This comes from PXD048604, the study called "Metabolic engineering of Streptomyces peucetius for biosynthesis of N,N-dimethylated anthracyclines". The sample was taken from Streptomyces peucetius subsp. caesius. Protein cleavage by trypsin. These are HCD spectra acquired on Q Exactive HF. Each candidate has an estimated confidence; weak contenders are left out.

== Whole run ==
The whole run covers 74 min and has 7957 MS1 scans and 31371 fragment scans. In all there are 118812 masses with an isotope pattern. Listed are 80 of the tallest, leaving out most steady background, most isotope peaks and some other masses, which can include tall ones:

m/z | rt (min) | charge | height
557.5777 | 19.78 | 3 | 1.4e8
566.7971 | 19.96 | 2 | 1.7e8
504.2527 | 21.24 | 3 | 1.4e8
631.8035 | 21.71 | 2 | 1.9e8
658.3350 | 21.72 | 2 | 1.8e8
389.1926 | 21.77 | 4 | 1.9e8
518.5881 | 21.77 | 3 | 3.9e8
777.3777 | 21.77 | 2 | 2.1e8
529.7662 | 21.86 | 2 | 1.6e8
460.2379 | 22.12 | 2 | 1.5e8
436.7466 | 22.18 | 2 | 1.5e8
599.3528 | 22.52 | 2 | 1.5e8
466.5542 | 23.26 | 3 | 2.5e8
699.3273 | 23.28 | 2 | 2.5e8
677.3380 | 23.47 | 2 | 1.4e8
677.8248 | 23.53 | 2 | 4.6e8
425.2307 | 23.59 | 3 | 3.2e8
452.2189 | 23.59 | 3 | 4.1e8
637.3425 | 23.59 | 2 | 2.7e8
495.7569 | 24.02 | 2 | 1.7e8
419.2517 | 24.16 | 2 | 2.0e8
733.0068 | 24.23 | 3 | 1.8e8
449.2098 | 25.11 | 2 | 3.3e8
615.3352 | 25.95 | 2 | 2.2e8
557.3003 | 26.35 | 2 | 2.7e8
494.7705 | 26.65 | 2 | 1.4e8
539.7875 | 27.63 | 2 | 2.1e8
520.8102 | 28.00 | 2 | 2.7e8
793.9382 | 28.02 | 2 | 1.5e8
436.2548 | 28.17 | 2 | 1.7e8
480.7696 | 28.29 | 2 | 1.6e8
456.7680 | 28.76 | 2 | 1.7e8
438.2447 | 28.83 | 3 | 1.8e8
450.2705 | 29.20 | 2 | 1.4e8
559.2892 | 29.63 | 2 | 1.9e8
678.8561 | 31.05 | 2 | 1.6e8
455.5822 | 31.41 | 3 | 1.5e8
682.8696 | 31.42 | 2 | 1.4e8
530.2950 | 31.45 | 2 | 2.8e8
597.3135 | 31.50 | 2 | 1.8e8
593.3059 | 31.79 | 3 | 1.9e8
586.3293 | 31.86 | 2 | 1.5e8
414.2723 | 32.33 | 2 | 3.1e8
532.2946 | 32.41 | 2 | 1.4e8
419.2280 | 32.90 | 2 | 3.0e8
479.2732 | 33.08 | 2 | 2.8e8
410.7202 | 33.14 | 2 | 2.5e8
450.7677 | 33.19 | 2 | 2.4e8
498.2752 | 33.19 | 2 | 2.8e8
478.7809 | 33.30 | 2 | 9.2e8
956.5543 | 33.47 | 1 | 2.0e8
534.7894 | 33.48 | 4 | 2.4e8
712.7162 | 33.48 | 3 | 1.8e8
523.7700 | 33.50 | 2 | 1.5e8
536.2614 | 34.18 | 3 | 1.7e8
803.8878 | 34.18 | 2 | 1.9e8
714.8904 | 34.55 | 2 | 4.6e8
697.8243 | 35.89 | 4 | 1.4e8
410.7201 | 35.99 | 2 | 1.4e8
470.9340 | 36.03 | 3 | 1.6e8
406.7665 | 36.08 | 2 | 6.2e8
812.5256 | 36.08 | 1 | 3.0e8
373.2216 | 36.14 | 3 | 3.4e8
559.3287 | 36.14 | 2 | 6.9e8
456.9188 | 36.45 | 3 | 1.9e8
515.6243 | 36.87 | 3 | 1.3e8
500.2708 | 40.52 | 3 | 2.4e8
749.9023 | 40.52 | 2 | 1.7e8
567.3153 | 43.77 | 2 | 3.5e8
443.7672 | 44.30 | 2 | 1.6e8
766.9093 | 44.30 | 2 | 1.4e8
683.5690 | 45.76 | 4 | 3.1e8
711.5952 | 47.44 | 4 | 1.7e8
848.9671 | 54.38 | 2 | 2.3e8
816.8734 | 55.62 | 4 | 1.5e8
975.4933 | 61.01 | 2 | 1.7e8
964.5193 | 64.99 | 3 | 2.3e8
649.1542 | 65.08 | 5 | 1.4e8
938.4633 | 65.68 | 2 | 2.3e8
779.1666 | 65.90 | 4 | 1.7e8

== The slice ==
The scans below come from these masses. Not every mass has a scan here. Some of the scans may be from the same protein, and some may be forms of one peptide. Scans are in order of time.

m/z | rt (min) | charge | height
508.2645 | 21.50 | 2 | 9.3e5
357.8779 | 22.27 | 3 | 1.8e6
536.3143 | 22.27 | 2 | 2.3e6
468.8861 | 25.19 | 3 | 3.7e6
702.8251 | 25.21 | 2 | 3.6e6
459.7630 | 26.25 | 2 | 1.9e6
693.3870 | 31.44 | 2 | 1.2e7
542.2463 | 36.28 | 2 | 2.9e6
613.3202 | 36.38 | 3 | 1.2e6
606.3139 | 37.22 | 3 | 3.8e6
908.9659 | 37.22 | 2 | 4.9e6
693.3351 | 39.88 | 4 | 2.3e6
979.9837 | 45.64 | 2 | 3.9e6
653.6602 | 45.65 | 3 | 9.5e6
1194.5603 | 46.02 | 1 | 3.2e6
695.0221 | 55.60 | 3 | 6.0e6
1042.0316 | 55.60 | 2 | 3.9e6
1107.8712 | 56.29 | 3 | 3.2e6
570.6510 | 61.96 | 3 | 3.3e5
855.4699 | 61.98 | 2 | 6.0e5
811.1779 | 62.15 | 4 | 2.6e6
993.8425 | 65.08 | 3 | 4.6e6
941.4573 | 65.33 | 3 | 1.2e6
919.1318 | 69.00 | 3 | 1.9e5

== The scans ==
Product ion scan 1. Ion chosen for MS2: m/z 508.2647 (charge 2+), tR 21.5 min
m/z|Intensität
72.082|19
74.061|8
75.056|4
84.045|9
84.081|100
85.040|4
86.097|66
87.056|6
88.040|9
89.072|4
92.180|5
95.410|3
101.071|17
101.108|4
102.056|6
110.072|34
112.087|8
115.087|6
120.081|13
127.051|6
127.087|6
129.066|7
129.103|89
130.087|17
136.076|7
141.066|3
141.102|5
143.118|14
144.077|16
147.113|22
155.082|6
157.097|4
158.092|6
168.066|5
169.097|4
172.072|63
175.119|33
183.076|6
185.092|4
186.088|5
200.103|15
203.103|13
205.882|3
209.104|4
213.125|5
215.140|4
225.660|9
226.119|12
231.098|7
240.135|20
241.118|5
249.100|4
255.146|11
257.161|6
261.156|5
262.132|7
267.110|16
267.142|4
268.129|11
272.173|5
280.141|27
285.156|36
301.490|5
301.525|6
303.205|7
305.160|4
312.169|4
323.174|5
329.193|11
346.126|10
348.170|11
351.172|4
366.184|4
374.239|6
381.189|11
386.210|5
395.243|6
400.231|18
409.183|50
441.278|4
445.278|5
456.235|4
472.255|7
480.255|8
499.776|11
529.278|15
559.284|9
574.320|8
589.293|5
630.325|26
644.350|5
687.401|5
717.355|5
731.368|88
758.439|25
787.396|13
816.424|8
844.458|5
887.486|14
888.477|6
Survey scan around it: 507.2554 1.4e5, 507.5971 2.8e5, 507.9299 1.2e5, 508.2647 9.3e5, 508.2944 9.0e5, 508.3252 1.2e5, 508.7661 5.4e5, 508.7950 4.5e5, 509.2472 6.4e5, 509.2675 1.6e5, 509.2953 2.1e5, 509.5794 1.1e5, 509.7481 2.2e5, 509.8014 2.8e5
Potential peptides:
1. NGITTEAGPR	high, 99%
Fragment annotation:
mz,ion
74.061,T immonium
84.045,E-H2O immonium
86.097,L/I immonium
87.056,a1
102.056,E immonium
112.087,R-NH3 immonium
144.077,a2
158.092,y1-NH3
172.072,b2
175.119,y1
226.119,internal AGP
255.146,y2-NH3
257.161,a3
267.142,b3-H2O
268.129,b3-NH3
272.173,y2
285.156,b3
312.169,y3-NH3
329.193,y3
366.184,y7++
386.210,b4
400.231,y4
529.278,y5
630.325,y6
731.368,y7
844.458,y8
Probable co-eluting peptide: KEALEAAGVK [z=2] - y1 147.113, y3 303.205, y4 374.239, y5 445.278, y6 574.320, y7 687.401, y8 758.439, y9 887.486

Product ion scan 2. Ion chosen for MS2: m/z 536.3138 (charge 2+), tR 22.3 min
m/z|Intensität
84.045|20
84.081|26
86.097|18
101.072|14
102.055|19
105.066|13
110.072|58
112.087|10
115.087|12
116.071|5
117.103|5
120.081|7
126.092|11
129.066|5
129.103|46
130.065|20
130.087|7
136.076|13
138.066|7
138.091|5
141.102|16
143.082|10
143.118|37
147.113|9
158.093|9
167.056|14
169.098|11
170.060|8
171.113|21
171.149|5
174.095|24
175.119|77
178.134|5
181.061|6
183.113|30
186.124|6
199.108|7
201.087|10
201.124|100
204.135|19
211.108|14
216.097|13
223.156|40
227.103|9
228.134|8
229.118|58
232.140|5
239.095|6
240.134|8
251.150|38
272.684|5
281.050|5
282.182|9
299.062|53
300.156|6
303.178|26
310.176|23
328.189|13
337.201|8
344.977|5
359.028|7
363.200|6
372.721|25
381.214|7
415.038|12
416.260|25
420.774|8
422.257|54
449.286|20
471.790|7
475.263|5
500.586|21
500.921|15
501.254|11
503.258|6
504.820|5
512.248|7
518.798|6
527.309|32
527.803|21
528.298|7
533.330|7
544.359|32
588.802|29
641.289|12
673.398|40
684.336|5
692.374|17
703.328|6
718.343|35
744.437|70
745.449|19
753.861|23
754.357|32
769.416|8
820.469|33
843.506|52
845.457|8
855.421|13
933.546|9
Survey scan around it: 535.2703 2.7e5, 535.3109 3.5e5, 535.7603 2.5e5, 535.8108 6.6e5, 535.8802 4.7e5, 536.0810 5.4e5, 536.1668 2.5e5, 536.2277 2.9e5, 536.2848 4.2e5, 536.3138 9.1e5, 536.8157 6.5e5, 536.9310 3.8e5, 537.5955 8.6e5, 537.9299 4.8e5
Potential peptides:
1. EVVAEKLQR	high, 99%
Fragment annotation:
mz,ion
84.045,E-H2O immonium
84.081,K-NH3 immonium
86.097,L/I immonium
101.072,Q immonium
102.055,a1
112.087,R-NH3 immonium
158.093,y1-NH3
175.119,y1
201.124,a2
211.108,b2-H2O
229.118,b2
272.684,y4++
300.156,internal VAE
303.178,y2
310.176,b3-H2O
328.189,b3
337.201,y5++
372.721,y6++
381.214,b4-H2O
416.260,y3
422.257,y7++
471.790,y8++
527.309,prec-H2O++
527.803,prec-NH3++
544.359,y4
673.398,y5
744.437,y6
843.506,y7

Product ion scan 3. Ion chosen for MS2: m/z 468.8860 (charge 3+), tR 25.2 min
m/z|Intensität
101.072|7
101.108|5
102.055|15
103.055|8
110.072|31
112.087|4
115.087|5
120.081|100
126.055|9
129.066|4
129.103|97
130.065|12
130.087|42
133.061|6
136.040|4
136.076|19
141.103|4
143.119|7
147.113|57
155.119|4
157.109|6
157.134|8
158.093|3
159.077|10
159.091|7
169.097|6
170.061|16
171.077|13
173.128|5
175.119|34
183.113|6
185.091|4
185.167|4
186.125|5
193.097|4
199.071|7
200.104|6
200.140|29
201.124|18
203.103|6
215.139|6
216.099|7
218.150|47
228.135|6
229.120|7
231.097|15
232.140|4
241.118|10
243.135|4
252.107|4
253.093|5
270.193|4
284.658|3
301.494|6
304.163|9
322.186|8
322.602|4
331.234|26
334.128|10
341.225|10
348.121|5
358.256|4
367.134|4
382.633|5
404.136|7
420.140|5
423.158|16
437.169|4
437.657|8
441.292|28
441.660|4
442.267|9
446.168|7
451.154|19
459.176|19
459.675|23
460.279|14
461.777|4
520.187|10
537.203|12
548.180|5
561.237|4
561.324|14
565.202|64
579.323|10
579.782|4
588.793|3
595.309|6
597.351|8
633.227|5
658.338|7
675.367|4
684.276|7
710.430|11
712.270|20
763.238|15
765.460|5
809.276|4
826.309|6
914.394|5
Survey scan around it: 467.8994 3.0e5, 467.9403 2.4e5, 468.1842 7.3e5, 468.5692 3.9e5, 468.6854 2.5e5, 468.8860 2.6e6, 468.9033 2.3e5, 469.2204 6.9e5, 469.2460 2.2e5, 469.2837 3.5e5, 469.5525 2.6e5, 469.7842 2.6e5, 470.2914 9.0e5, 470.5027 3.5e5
Potential peptides:
1. ESDHNFNTEIAK	high, 99%
Fragment annotation:
mz,ion
101.108,K immonium
102.055,a1
110.072,H immonium
120.081,F immonium
129.103,y1-H2O
130.087,y1-NH3
147.113,y1
199.071,b2-H2O
200.140,y2-H2O
201.124,y2-NH3
203.103,internal TE-CO
215.139,internal EI-CO
216.099,internal NT
218.150,y2
231.097,internal TE
243.135,internal EI
252.107,internal HN
253.093,internal DH
331.234,y3
367.134,internal DHN
442.267,y4-H2O
451.154,b4-H2O
460.279,y4
561.324,y5
565.202,b5-H2O
658.338,y6-NH3
675.367,y6
712.270,b6-H2O
826.309,b7-H2O

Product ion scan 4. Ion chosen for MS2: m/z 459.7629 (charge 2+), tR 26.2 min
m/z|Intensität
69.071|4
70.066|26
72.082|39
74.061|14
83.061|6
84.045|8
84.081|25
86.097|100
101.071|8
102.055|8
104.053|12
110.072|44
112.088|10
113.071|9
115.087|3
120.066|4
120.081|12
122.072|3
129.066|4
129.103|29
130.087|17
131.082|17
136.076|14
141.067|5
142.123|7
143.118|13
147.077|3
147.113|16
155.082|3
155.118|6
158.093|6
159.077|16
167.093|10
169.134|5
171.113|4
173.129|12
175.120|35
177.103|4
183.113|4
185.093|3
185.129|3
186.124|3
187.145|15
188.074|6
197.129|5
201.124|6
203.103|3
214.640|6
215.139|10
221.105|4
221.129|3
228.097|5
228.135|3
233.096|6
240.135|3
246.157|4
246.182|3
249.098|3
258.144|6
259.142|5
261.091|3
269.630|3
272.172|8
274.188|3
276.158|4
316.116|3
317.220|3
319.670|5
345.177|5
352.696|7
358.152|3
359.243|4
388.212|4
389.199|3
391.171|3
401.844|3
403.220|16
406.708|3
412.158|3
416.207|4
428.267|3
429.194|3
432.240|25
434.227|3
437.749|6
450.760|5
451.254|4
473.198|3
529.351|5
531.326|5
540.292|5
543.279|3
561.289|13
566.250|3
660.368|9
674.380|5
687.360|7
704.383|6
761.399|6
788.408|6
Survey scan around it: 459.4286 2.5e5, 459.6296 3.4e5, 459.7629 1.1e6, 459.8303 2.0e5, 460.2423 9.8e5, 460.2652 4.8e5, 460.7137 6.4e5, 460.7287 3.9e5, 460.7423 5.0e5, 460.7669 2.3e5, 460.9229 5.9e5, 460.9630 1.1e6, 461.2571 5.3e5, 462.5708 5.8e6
Potential peptides:
1. ITFERPR	high, 99%
From: Amidohydrolase family protein (OGH68_08100, A0ABY6I397)
Fragment annotation:
mz,ion
70.066,P immonium
74.061,T immonium
84.045,E-H2O immonium
86.097,L/I immonium
102.055,E immonium
112.088,R-NH3 immonium
120.081,F immonium
158.093,y1-NH3
175.120,y1
187.145,a2
197.129,b2-H2O
215.139,b2
272.172,y2
352.696,y5++
403.220,y6++
450.760,prec-H2O++
540.292,y4-NH3
687.360,y5-NH3
704.383,y5
788.408,y6-NH3

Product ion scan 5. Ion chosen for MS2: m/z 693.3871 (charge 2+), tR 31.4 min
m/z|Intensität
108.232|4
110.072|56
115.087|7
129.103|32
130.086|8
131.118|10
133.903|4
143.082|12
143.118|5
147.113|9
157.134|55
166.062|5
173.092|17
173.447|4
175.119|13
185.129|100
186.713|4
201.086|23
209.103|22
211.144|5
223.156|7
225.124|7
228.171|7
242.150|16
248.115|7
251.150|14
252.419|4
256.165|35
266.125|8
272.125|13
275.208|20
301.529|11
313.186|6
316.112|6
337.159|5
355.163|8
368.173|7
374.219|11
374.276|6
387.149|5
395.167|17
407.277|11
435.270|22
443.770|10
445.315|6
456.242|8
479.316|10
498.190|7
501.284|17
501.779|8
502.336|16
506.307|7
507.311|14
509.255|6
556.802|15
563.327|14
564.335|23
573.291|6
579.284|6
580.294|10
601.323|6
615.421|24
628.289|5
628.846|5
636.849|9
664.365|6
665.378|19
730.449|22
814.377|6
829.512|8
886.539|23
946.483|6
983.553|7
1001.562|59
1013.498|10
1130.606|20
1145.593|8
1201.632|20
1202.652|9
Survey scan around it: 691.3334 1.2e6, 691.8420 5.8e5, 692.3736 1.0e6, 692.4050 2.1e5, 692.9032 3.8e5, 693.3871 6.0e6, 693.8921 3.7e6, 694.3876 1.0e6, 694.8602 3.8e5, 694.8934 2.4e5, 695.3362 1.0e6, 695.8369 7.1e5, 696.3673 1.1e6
Potential peptides: none found

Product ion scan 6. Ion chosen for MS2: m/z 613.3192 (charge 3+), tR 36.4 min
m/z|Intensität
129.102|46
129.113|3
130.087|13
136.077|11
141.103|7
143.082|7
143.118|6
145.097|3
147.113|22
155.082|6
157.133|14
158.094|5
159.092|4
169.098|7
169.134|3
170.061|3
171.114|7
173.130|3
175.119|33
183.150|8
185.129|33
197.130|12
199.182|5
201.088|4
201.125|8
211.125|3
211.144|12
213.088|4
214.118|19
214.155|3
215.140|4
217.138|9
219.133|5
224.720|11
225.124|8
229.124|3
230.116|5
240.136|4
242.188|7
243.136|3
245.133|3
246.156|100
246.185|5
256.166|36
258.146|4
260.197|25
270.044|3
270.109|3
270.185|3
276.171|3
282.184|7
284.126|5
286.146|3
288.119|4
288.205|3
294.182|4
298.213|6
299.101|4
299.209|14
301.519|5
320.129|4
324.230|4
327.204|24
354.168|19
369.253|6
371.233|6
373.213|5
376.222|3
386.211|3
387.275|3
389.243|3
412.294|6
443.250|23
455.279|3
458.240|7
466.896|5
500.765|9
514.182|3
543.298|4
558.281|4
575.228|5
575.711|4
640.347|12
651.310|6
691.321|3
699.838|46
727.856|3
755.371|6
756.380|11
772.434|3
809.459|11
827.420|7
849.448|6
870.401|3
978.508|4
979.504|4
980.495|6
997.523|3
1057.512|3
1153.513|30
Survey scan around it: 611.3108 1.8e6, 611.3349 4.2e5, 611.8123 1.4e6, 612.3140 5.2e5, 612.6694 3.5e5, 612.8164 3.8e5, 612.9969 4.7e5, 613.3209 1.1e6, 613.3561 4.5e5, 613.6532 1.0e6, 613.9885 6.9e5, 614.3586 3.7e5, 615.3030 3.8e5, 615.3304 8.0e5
Potential peptides:
1. LAAALPADDDGTLRPDAR	high, 99%
From: Polyprenol-phosphate-mannose--protein mannosyltransferase (OGH68_14590, A0ABY6I6P0)
Fragment annotation:
mz,ion
129.113,R immonium
157.133,a2
158.094,y1-NH3
175.119,y1
185.129,b2
214.118,internal AAA
246.156,y2
256.166,b3
282.184,internal ALP
284.126,internal PAD
299.209,a4
327.204,b4
443.250,y8++
458.240,y4
500.765,y9++
514.182,internal PADDD
558.281,y10++
651.310,y12++
691.321,y13-NH3++
699.838,y13++
756.380,y14++
827.420,y16++

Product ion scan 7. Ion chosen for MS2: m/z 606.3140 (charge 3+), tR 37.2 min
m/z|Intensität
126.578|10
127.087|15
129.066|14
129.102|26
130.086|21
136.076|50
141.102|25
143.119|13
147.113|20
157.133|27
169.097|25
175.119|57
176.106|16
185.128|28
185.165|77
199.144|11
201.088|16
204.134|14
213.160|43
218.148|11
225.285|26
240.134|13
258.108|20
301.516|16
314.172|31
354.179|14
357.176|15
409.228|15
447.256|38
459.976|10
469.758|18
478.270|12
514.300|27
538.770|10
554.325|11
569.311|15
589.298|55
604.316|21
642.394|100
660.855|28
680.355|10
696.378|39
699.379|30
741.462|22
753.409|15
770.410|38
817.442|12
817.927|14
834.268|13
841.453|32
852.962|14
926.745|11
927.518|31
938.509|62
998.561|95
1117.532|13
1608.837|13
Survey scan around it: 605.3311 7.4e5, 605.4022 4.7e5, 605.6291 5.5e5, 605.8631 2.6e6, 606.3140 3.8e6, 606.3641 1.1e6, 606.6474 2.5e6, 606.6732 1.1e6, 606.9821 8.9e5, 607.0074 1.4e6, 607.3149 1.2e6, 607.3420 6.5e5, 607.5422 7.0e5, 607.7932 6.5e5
Potential peptides:
1. TTNVSAYAAPAANAPLER	fairly high, 90%
Fragment annotation:
mz,ion
136.076,Y immonium
175.119,y1
240.134,internal AAP
354.179,internal PAAN
469.758,y9++
514.300,y4
699.379,y6
770.410,y7
841.453,y8
938.509,y9

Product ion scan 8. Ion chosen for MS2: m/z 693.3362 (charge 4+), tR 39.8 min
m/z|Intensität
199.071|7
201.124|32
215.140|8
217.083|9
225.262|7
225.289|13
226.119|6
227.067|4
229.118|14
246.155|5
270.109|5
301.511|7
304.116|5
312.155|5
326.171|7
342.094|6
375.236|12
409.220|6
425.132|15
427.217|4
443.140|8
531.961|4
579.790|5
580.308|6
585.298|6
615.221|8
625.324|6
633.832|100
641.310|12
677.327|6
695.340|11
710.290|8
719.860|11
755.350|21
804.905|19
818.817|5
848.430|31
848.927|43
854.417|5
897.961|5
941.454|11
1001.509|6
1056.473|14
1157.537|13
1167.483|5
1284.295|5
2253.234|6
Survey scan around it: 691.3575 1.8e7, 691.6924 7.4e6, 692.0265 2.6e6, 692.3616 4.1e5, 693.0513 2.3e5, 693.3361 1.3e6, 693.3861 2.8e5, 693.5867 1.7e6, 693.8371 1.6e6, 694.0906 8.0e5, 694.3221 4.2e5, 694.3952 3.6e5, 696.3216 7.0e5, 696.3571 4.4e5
Potential peptides:
1. EDDTATIETVSGLGDPATHRETVAER	low, 60%
Fragment annotation:
mz,ion
217.083,a2
227.067,b2-H2O
270.109,internal GDP
342.094,b3-H2O
443.140,b4-H2O
585.298,y10++
615.221,b6-H2O
625.324,y11-NH3++
633.832,y11++
719.860,y13++
804.905,y15++
848.430,y16++
848.927,y16++ isotope
897.961,y17++

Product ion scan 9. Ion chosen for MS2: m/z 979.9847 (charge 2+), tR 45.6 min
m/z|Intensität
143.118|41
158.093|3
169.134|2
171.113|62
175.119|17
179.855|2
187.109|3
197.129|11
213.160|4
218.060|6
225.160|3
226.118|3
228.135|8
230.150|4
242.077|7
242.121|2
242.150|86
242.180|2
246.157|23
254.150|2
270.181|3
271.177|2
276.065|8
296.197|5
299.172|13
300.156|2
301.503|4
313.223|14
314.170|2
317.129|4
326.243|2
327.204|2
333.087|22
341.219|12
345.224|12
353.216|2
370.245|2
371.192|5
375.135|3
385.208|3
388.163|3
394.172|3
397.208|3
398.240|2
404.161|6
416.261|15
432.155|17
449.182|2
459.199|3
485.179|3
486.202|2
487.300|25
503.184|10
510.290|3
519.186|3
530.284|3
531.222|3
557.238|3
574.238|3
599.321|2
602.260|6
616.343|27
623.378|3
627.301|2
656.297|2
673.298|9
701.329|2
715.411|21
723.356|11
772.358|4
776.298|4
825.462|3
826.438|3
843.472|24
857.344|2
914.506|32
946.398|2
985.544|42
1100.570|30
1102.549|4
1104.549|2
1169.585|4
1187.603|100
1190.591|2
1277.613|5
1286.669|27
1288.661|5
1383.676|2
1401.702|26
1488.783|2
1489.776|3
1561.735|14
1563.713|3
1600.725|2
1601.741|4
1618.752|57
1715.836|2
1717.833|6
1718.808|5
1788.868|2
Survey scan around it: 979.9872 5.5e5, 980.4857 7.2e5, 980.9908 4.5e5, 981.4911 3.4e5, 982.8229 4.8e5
Potential peptides:
1. AVAVGC[Carbamidomethyl]DVSDAAQVEAAVAR	high, 99%
Fragment annotation:
mz,ion
143.118,a2
158.093,y1-NH3
171.113,b2
175.119,y1
187.109,internal VS
218.060,internal GC[Carbamidomethyl]
228.135,internal QV
242.150,b3
246.157,y2
270.181,internal VAV
276.065,internal C[Carbamidomethyl]D
299.172,internal AQV
300.156,internal VEA
313.223,a4
317.129,internal VGC[Carbamidomethyl]
327.204,internal VAVG
333.087,internal GC[Carbamidomethyl]D
341.219,b4
345.224,y3
370.245,a5
371.192,internal VEAA
375.135,internal C[Carbamidomethyl]DV
388.163,internal AVGC[Carbamidomethyl]
398.240,b5
416.261,y4
432.155,internal VGC[Carbamidomethyl]D
487.300,y5
599.321,y6-NH3
616.343,y6
673.298,b7
715.411,y7
825.462,y8-H2O
826.438,y8-NH3
843.472,y8
914.506,y9
985.544,y10
1100.570,y11
1169.585,y12-H2O
1187.603,y12
1286.669,y13
1401.702,y14
1561.735,y15
1618.752,y16
1717.833,y17
1788.868,y18

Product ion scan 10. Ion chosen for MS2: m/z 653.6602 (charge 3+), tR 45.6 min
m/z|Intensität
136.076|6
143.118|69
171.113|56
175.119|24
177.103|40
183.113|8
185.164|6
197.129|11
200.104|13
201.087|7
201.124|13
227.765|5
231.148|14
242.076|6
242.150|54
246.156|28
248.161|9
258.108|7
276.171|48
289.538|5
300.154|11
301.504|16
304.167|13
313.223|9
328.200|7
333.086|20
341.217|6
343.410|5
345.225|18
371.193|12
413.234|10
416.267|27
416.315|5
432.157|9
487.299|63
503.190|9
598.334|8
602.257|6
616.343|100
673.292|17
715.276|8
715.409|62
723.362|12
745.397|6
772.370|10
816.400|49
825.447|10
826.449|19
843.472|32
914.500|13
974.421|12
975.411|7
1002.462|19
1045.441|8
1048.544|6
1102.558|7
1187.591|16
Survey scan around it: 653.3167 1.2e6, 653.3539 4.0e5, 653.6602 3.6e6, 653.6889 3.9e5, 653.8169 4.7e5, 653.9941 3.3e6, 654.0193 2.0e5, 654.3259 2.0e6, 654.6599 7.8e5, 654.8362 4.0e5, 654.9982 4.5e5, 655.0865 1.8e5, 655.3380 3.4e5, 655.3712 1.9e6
The same neutral mass as scan 9, in a different charge state and at about the same time. Shared peaks include that scan's y3, y4, y5, y6, y7, y8, y9 and y12.
Potential peptides:
1. AVAVGC[Carbamidomethyl]DVSDAAQVEAAVAR	high, 99%
Fragment annotation:
mz,ion
143.118,a2
171.113,b2
175.119,y1
200.104,internal AQ
201.087,internal EA
242.150,b3
246.156,y2
258.108,internal DAA
300.154,internal VEA
313.223,a4
328.200,y3-NH3
333.086,internal GC[Carbamidomethyl]D
341.217,b4
345.225,y3
371.193,internal VEAA
413.234,y8-H2O++
416.267,y4
432.157,internal VGC[Carbamidomethyl]D
487.299,y5
598.334,y6-H2O
616.343,y6
673.292,b7
715.409,y7
772.370,b8
825.447,y8-H2O
826.449,y8-NH3
843.472,y8
914.500,y9
974.421,b10
1187.591,y12

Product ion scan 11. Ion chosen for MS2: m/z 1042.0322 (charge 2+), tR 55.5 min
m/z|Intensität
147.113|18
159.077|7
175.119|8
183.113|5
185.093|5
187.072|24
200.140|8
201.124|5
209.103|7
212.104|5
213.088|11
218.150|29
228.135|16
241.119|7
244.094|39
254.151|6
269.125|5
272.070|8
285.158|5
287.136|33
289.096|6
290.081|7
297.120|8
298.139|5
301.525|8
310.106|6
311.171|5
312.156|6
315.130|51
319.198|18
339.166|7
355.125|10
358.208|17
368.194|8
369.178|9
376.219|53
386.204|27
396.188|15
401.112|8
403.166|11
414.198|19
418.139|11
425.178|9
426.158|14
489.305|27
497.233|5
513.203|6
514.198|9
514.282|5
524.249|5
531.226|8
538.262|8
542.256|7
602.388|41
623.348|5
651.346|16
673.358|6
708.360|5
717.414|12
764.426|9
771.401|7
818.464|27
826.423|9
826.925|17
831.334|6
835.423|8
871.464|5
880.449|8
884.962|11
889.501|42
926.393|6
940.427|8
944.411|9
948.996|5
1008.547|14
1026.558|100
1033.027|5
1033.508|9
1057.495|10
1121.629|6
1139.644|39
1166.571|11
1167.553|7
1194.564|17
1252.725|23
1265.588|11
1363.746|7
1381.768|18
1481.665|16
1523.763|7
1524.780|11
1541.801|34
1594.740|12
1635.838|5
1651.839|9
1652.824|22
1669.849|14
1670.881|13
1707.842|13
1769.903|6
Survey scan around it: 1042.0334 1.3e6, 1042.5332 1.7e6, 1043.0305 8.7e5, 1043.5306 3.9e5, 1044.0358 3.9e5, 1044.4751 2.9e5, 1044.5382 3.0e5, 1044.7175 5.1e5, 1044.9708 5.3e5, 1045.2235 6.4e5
Potential peptides:
1. GEGAVQC[Carbamidomethyl]ELIHATDLLGTAK	high, 99%
Fragment annotation:
mz,ion
147.113,y1
159.077,a2
187.072,b2
200.140,y2-H2O
201.124,y2-NH3
209.103,internal HA
218.150,y2
228.135,internal VQ
244.094,b3
272.070,internal C[Carbamidomethyl]E-H2O
287.136,a4
289.096,internal QC[Carbamidomethyl]
290.081,internal C[Carbamidomethyl]E
297.120,b4-H2O
315.130,b4
319.198,y3
358.208,y4-H2O
376.219,y4
386.204,a5
396.188,b5-H2O
403.166,internal C[Carbamidomethyl]EL
414.198,b5
418.139,internal QC[Carbamidomethyl]E
425.178,internal HATD
489.305,y5
524.249,b6-H2O
531.226,internal QC[Carbamidomethyl]EL
542.256,b6
602.388,y6
717.414,y7
771.401,y14++
818.464,y8
826.423,y15-H2O++
826.925,y15-NH3++
831.334,b8
835.423,y15++
884.962,y16++
889.501,y9
926.393,b9-H2O
944.411,b9
948.996,y18++
1008.547,y10-H2O
1026.558,y10
1033.027,prec-H2O++
1033.508,prec-NH3++
1057.495,b10
1121.629,y11-H2O
1139.644,y11
1194.564,b11
1252.725,y12
1265.588,b12
1363.746,y13-H2O
1381.768,y13
1481.665,b14
1524.780,y14-NH3
1541.801,y14
1594.740,b15
1651.839,y15-H2O
1652.824,y15-NH3
1669.849,y15
1707.842,b16

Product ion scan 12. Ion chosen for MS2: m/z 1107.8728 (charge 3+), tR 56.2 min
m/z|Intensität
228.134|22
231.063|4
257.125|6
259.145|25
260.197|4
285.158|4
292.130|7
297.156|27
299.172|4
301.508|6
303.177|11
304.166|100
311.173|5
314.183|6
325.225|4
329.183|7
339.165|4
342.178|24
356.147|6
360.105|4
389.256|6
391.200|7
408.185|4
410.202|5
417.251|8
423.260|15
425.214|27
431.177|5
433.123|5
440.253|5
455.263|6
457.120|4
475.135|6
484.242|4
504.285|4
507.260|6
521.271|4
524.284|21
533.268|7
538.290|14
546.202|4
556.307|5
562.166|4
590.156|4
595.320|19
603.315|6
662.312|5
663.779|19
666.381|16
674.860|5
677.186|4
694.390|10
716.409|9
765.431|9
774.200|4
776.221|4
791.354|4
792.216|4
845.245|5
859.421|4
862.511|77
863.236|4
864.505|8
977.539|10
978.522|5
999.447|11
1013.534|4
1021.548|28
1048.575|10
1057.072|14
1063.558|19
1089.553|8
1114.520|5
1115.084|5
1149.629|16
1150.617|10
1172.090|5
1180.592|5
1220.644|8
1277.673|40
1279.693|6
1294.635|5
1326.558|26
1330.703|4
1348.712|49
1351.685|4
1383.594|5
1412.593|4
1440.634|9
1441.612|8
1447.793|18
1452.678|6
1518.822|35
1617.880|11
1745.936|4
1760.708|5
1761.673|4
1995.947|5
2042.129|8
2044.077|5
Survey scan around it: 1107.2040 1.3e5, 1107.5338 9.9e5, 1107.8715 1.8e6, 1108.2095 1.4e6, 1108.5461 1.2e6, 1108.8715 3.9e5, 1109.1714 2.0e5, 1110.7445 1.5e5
Potential peptides: not identified

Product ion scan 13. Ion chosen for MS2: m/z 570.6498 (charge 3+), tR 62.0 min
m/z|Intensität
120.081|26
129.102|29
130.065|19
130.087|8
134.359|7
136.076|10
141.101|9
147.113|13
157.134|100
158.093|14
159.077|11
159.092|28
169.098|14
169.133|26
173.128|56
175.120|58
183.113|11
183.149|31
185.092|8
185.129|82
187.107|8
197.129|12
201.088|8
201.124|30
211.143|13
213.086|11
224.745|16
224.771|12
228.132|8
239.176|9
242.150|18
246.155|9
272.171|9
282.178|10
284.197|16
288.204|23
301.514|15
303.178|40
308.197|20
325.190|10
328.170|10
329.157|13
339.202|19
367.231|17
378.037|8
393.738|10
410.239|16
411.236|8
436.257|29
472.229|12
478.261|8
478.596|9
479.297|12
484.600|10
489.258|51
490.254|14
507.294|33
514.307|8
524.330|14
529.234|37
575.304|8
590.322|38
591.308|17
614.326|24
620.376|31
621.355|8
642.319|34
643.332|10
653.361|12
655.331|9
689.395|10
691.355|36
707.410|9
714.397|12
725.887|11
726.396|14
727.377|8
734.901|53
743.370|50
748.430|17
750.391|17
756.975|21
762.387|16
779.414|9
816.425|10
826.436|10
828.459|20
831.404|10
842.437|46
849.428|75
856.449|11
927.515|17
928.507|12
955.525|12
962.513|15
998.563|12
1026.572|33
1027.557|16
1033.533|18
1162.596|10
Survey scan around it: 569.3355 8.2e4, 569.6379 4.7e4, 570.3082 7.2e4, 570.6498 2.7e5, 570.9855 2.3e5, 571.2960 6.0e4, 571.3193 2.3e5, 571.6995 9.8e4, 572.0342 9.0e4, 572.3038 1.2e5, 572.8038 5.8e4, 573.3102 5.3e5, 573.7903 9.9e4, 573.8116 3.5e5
Potential peptides:
1. AGIPPLQALSATTWGAR	high, 99%
From: Amidohydrolase family protein (OGH68_08100, A0ABY6I397)
Fragment annotation:
mz,ion
158.093,y1-NH3
159.092,W immonium
175.120,y1
242.150,b3
246.155,y2
303.178,y3
308.197,internal IPP
339.202,b4
410.239,internal PLQA
436.257,b5
472.229,y4-NH3
489.258,y4
507.294,internal PPLQA
620.376,internal PPLQAL
691.355,y6
725.887,y14-H2O++
726.396,y14-NH3++
734.901,y14++
748.430,b8
762.387,y7
831.404,y8-H2O
849.428,y8
962.513,y9
1033.533,y10

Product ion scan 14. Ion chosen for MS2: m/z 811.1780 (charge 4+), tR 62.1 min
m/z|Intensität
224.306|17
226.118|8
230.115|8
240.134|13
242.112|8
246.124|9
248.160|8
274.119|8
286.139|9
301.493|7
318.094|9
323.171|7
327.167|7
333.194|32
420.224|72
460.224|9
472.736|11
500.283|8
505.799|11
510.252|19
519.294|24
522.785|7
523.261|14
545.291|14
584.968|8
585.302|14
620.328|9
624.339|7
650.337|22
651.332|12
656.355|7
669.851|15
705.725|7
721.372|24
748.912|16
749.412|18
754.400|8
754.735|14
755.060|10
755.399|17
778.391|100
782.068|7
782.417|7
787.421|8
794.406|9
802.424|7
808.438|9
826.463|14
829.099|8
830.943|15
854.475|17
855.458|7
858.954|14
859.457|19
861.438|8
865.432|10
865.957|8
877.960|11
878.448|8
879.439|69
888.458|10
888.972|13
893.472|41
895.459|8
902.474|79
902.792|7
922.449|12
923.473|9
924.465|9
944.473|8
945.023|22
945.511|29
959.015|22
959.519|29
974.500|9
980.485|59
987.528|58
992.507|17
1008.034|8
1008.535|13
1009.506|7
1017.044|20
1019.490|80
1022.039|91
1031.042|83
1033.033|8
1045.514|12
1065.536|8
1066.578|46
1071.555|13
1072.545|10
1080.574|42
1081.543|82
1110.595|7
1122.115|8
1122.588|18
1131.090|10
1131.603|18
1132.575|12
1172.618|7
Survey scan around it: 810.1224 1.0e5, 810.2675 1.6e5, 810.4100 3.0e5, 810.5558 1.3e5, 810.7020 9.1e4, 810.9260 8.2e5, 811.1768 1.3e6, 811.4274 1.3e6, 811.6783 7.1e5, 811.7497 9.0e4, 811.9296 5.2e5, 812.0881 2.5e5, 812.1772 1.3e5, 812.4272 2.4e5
Potential peptides:
1. VVDDRLGVPLRFEYGSLGSVTTTGAMVSWK isolated at M+1	high, 99%
Fragment annotation:
mz,ion
230.115,internal TGA
246.124,internal SW-CO
274.119,internal SW
333.194,y2
420.224,y3
519.294,y4
585.302,b5
650.337,y5
721.372,y6
748.912,b13++
749.412,b13++ isotope
754.400,b21+++
754.735,b21+++ isotope
755.399,b7
778.391,y7
854.475,b8
858.954,b15++
859.457,b15++ isotope
861.438,y8-H2O
879.439,y8
893.472,b16-H2O++
902.474,b16++
959.015,b17++
959.519,b17++ isotope
980.485,y9
987.528,b18++
1022.039,b19-H2O++
1031.042,b19++
1071.555,b20-H2O++
1080.574,b20++
1081.543,y10
1122.588,b21-NH3++
1131.090,b21++
1172.618,b22-H2O++

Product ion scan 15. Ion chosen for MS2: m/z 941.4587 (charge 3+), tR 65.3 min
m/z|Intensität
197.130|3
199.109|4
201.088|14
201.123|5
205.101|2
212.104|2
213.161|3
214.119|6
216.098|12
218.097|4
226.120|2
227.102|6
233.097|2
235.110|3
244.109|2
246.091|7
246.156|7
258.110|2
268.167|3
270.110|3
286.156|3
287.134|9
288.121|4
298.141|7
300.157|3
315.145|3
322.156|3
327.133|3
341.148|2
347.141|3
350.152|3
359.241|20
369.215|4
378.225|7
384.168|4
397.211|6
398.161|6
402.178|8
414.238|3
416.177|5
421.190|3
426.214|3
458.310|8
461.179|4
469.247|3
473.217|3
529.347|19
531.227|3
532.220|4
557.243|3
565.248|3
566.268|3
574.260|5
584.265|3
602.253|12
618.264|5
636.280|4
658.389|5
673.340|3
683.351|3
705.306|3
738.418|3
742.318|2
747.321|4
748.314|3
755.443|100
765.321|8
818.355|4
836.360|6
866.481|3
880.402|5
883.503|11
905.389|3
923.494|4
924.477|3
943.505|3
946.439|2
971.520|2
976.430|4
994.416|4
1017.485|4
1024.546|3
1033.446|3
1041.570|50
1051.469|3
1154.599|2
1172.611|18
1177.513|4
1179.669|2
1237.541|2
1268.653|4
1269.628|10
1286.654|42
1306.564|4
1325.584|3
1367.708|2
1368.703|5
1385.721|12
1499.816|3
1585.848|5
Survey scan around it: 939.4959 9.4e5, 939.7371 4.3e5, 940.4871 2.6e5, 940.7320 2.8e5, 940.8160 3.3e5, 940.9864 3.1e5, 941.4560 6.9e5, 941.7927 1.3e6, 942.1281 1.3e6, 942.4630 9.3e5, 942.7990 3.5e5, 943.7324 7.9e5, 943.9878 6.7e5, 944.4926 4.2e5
Potential peptides:
1. AESQWYASAGWSLVNMTGQPEAVLAR	high, 99%
Fragment annotation:
mz,ion
199.109,internal PE-CO
201.088,b2
201.123,internal SL
205.101,internal MT-CO
213.161,internal LV
214.119,internal VN
216.098,internal SQ
218.097,internal NM-CO
226.120,internal QP
227.102,internal PE
233.097,internal MT
235.110,internal YA
244.109,internal GW
246.091,internal NM
246.156,y2
270.110,b3-H2O
287.134,internal TGQ
288.121,b3
298.141,internal PEA
300.157,internal EAV
315.145,internal QW
322.156,internal WY-CO
347.141,internal NMT
350.152,internal WY
359.241,y3
378.225,y7++
384.168,internal SQW-H2O
397.211,internal PEAV
402.178,internal SQW
414.238,internal SLVN
416.177,b4
421.190,internal WYA
458.310,y4
529.347,y5
574.260,a5
602.253,b5
658.389,y6
738.418,y7-NH3
755.443,y7
765.321,b6
818.355,b7-H2O
836.360,b7
866.481,y8-NH3
883.503,y8
905.389,b8-H2O
923.494,y9-NH3
1024.546,y10-NH3
1033.446,b10-H2O
1041.570,y10
1154.599,y11-H2O
1172.611,y11
1237.541,b11
1268.653,y12-H2O
1269.628,y12-NH3
1286.654,y12
1367.708,y13-H2O
1368.703,y13-NH3
1385.721,y13
1585.848,y15

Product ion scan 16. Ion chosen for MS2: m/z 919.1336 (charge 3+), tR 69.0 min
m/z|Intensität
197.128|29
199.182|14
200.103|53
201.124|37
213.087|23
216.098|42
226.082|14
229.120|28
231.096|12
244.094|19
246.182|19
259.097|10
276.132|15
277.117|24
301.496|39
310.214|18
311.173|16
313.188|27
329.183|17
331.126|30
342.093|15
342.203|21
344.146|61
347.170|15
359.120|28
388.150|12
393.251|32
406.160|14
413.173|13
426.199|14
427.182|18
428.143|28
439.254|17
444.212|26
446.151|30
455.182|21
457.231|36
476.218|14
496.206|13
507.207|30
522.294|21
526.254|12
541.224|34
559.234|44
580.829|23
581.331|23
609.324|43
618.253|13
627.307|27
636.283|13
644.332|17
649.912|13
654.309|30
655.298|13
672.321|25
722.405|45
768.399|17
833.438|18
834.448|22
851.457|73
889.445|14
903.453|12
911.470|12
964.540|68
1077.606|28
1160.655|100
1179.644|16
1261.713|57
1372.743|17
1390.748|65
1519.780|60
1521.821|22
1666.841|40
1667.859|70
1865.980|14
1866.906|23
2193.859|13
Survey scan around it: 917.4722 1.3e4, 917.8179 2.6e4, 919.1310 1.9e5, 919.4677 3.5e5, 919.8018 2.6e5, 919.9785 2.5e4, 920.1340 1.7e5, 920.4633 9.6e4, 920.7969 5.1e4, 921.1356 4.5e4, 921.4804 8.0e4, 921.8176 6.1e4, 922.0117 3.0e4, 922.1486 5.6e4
Potential peptides: unknown

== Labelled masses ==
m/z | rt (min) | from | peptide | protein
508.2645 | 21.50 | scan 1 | NGITTEAGPR | -
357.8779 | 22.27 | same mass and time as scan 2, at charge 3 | EVVAEKLQR | -
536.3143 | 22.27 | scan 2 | EVVAEKLQR | -
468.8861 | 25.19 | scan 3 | ESDHNFNTEIAK | -
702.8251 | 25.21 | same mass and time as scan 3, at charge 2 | ESDHNFNTEIAK | -
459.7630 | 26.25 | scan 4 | ITFERPR | Amidohydrolase family protein (A0ABY6I397)
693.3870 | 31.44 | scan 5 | unknown | -
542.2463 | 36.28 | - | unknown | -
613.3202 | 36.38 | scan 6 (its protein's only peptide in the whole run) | LAAALPADDDGTLRPDAR | Polyprenol-phosphate-mannose--protein mannosyltransferase (A0ABY6I6P0) (rests on one peptide)
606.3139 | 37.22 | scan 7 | TTNVSAYAAPAANAPLER | -
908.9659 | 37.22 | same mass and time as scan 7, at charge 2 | TTNVSAYAAPAANAPLER | -
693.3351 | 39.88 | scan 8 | EDDTATIETVSGLGDPATHRETVAER (uncertain) | -
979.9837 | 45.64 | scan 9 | AVAVGC[Carbamidomethyl]DVSDAAQVEAAVAR | -
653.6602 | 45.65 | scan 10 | AVAVGC[Carbamidomethyl]DVSDAAQVEAAVAR | -
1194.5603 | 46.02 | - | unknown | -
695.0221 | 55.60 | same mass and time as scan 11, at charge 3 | GEGAVQC[Carbamidomethyl]ELIHATDLLGTAK | -
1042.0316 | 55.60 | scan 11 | GEGAVQC[Carbamidomethyl]ELIHATDLLGTAK | -
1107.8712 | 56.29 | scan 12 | unknown | -
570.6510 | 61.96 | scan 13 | AGIPPLQALSATTWGAR | Amidohydrolase family protein (A0ABY6I397)
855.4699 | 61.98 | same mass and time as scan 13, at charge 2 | AGIPPLQALSATTWGAR | Amidohydrolase family protein (A0ABY6I397)
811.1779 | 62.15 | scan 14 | VVDDRLGVPLRFEYGSLGSVTTTGAMVSWK isolated at M+1 | -
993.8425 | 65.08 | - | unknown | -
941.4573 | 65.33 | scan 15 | AESQWYASAGWSLVNMTGQPEAVLAR | -
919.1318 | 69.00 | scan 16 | unknown | -

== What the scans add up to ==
- Scans 4 and 13: 2 peptides of Amidohydrolase family protein (OGH68_08100, A0ABY6I397). These scans cover residues 31-37 and 301-317 of its 361 residues.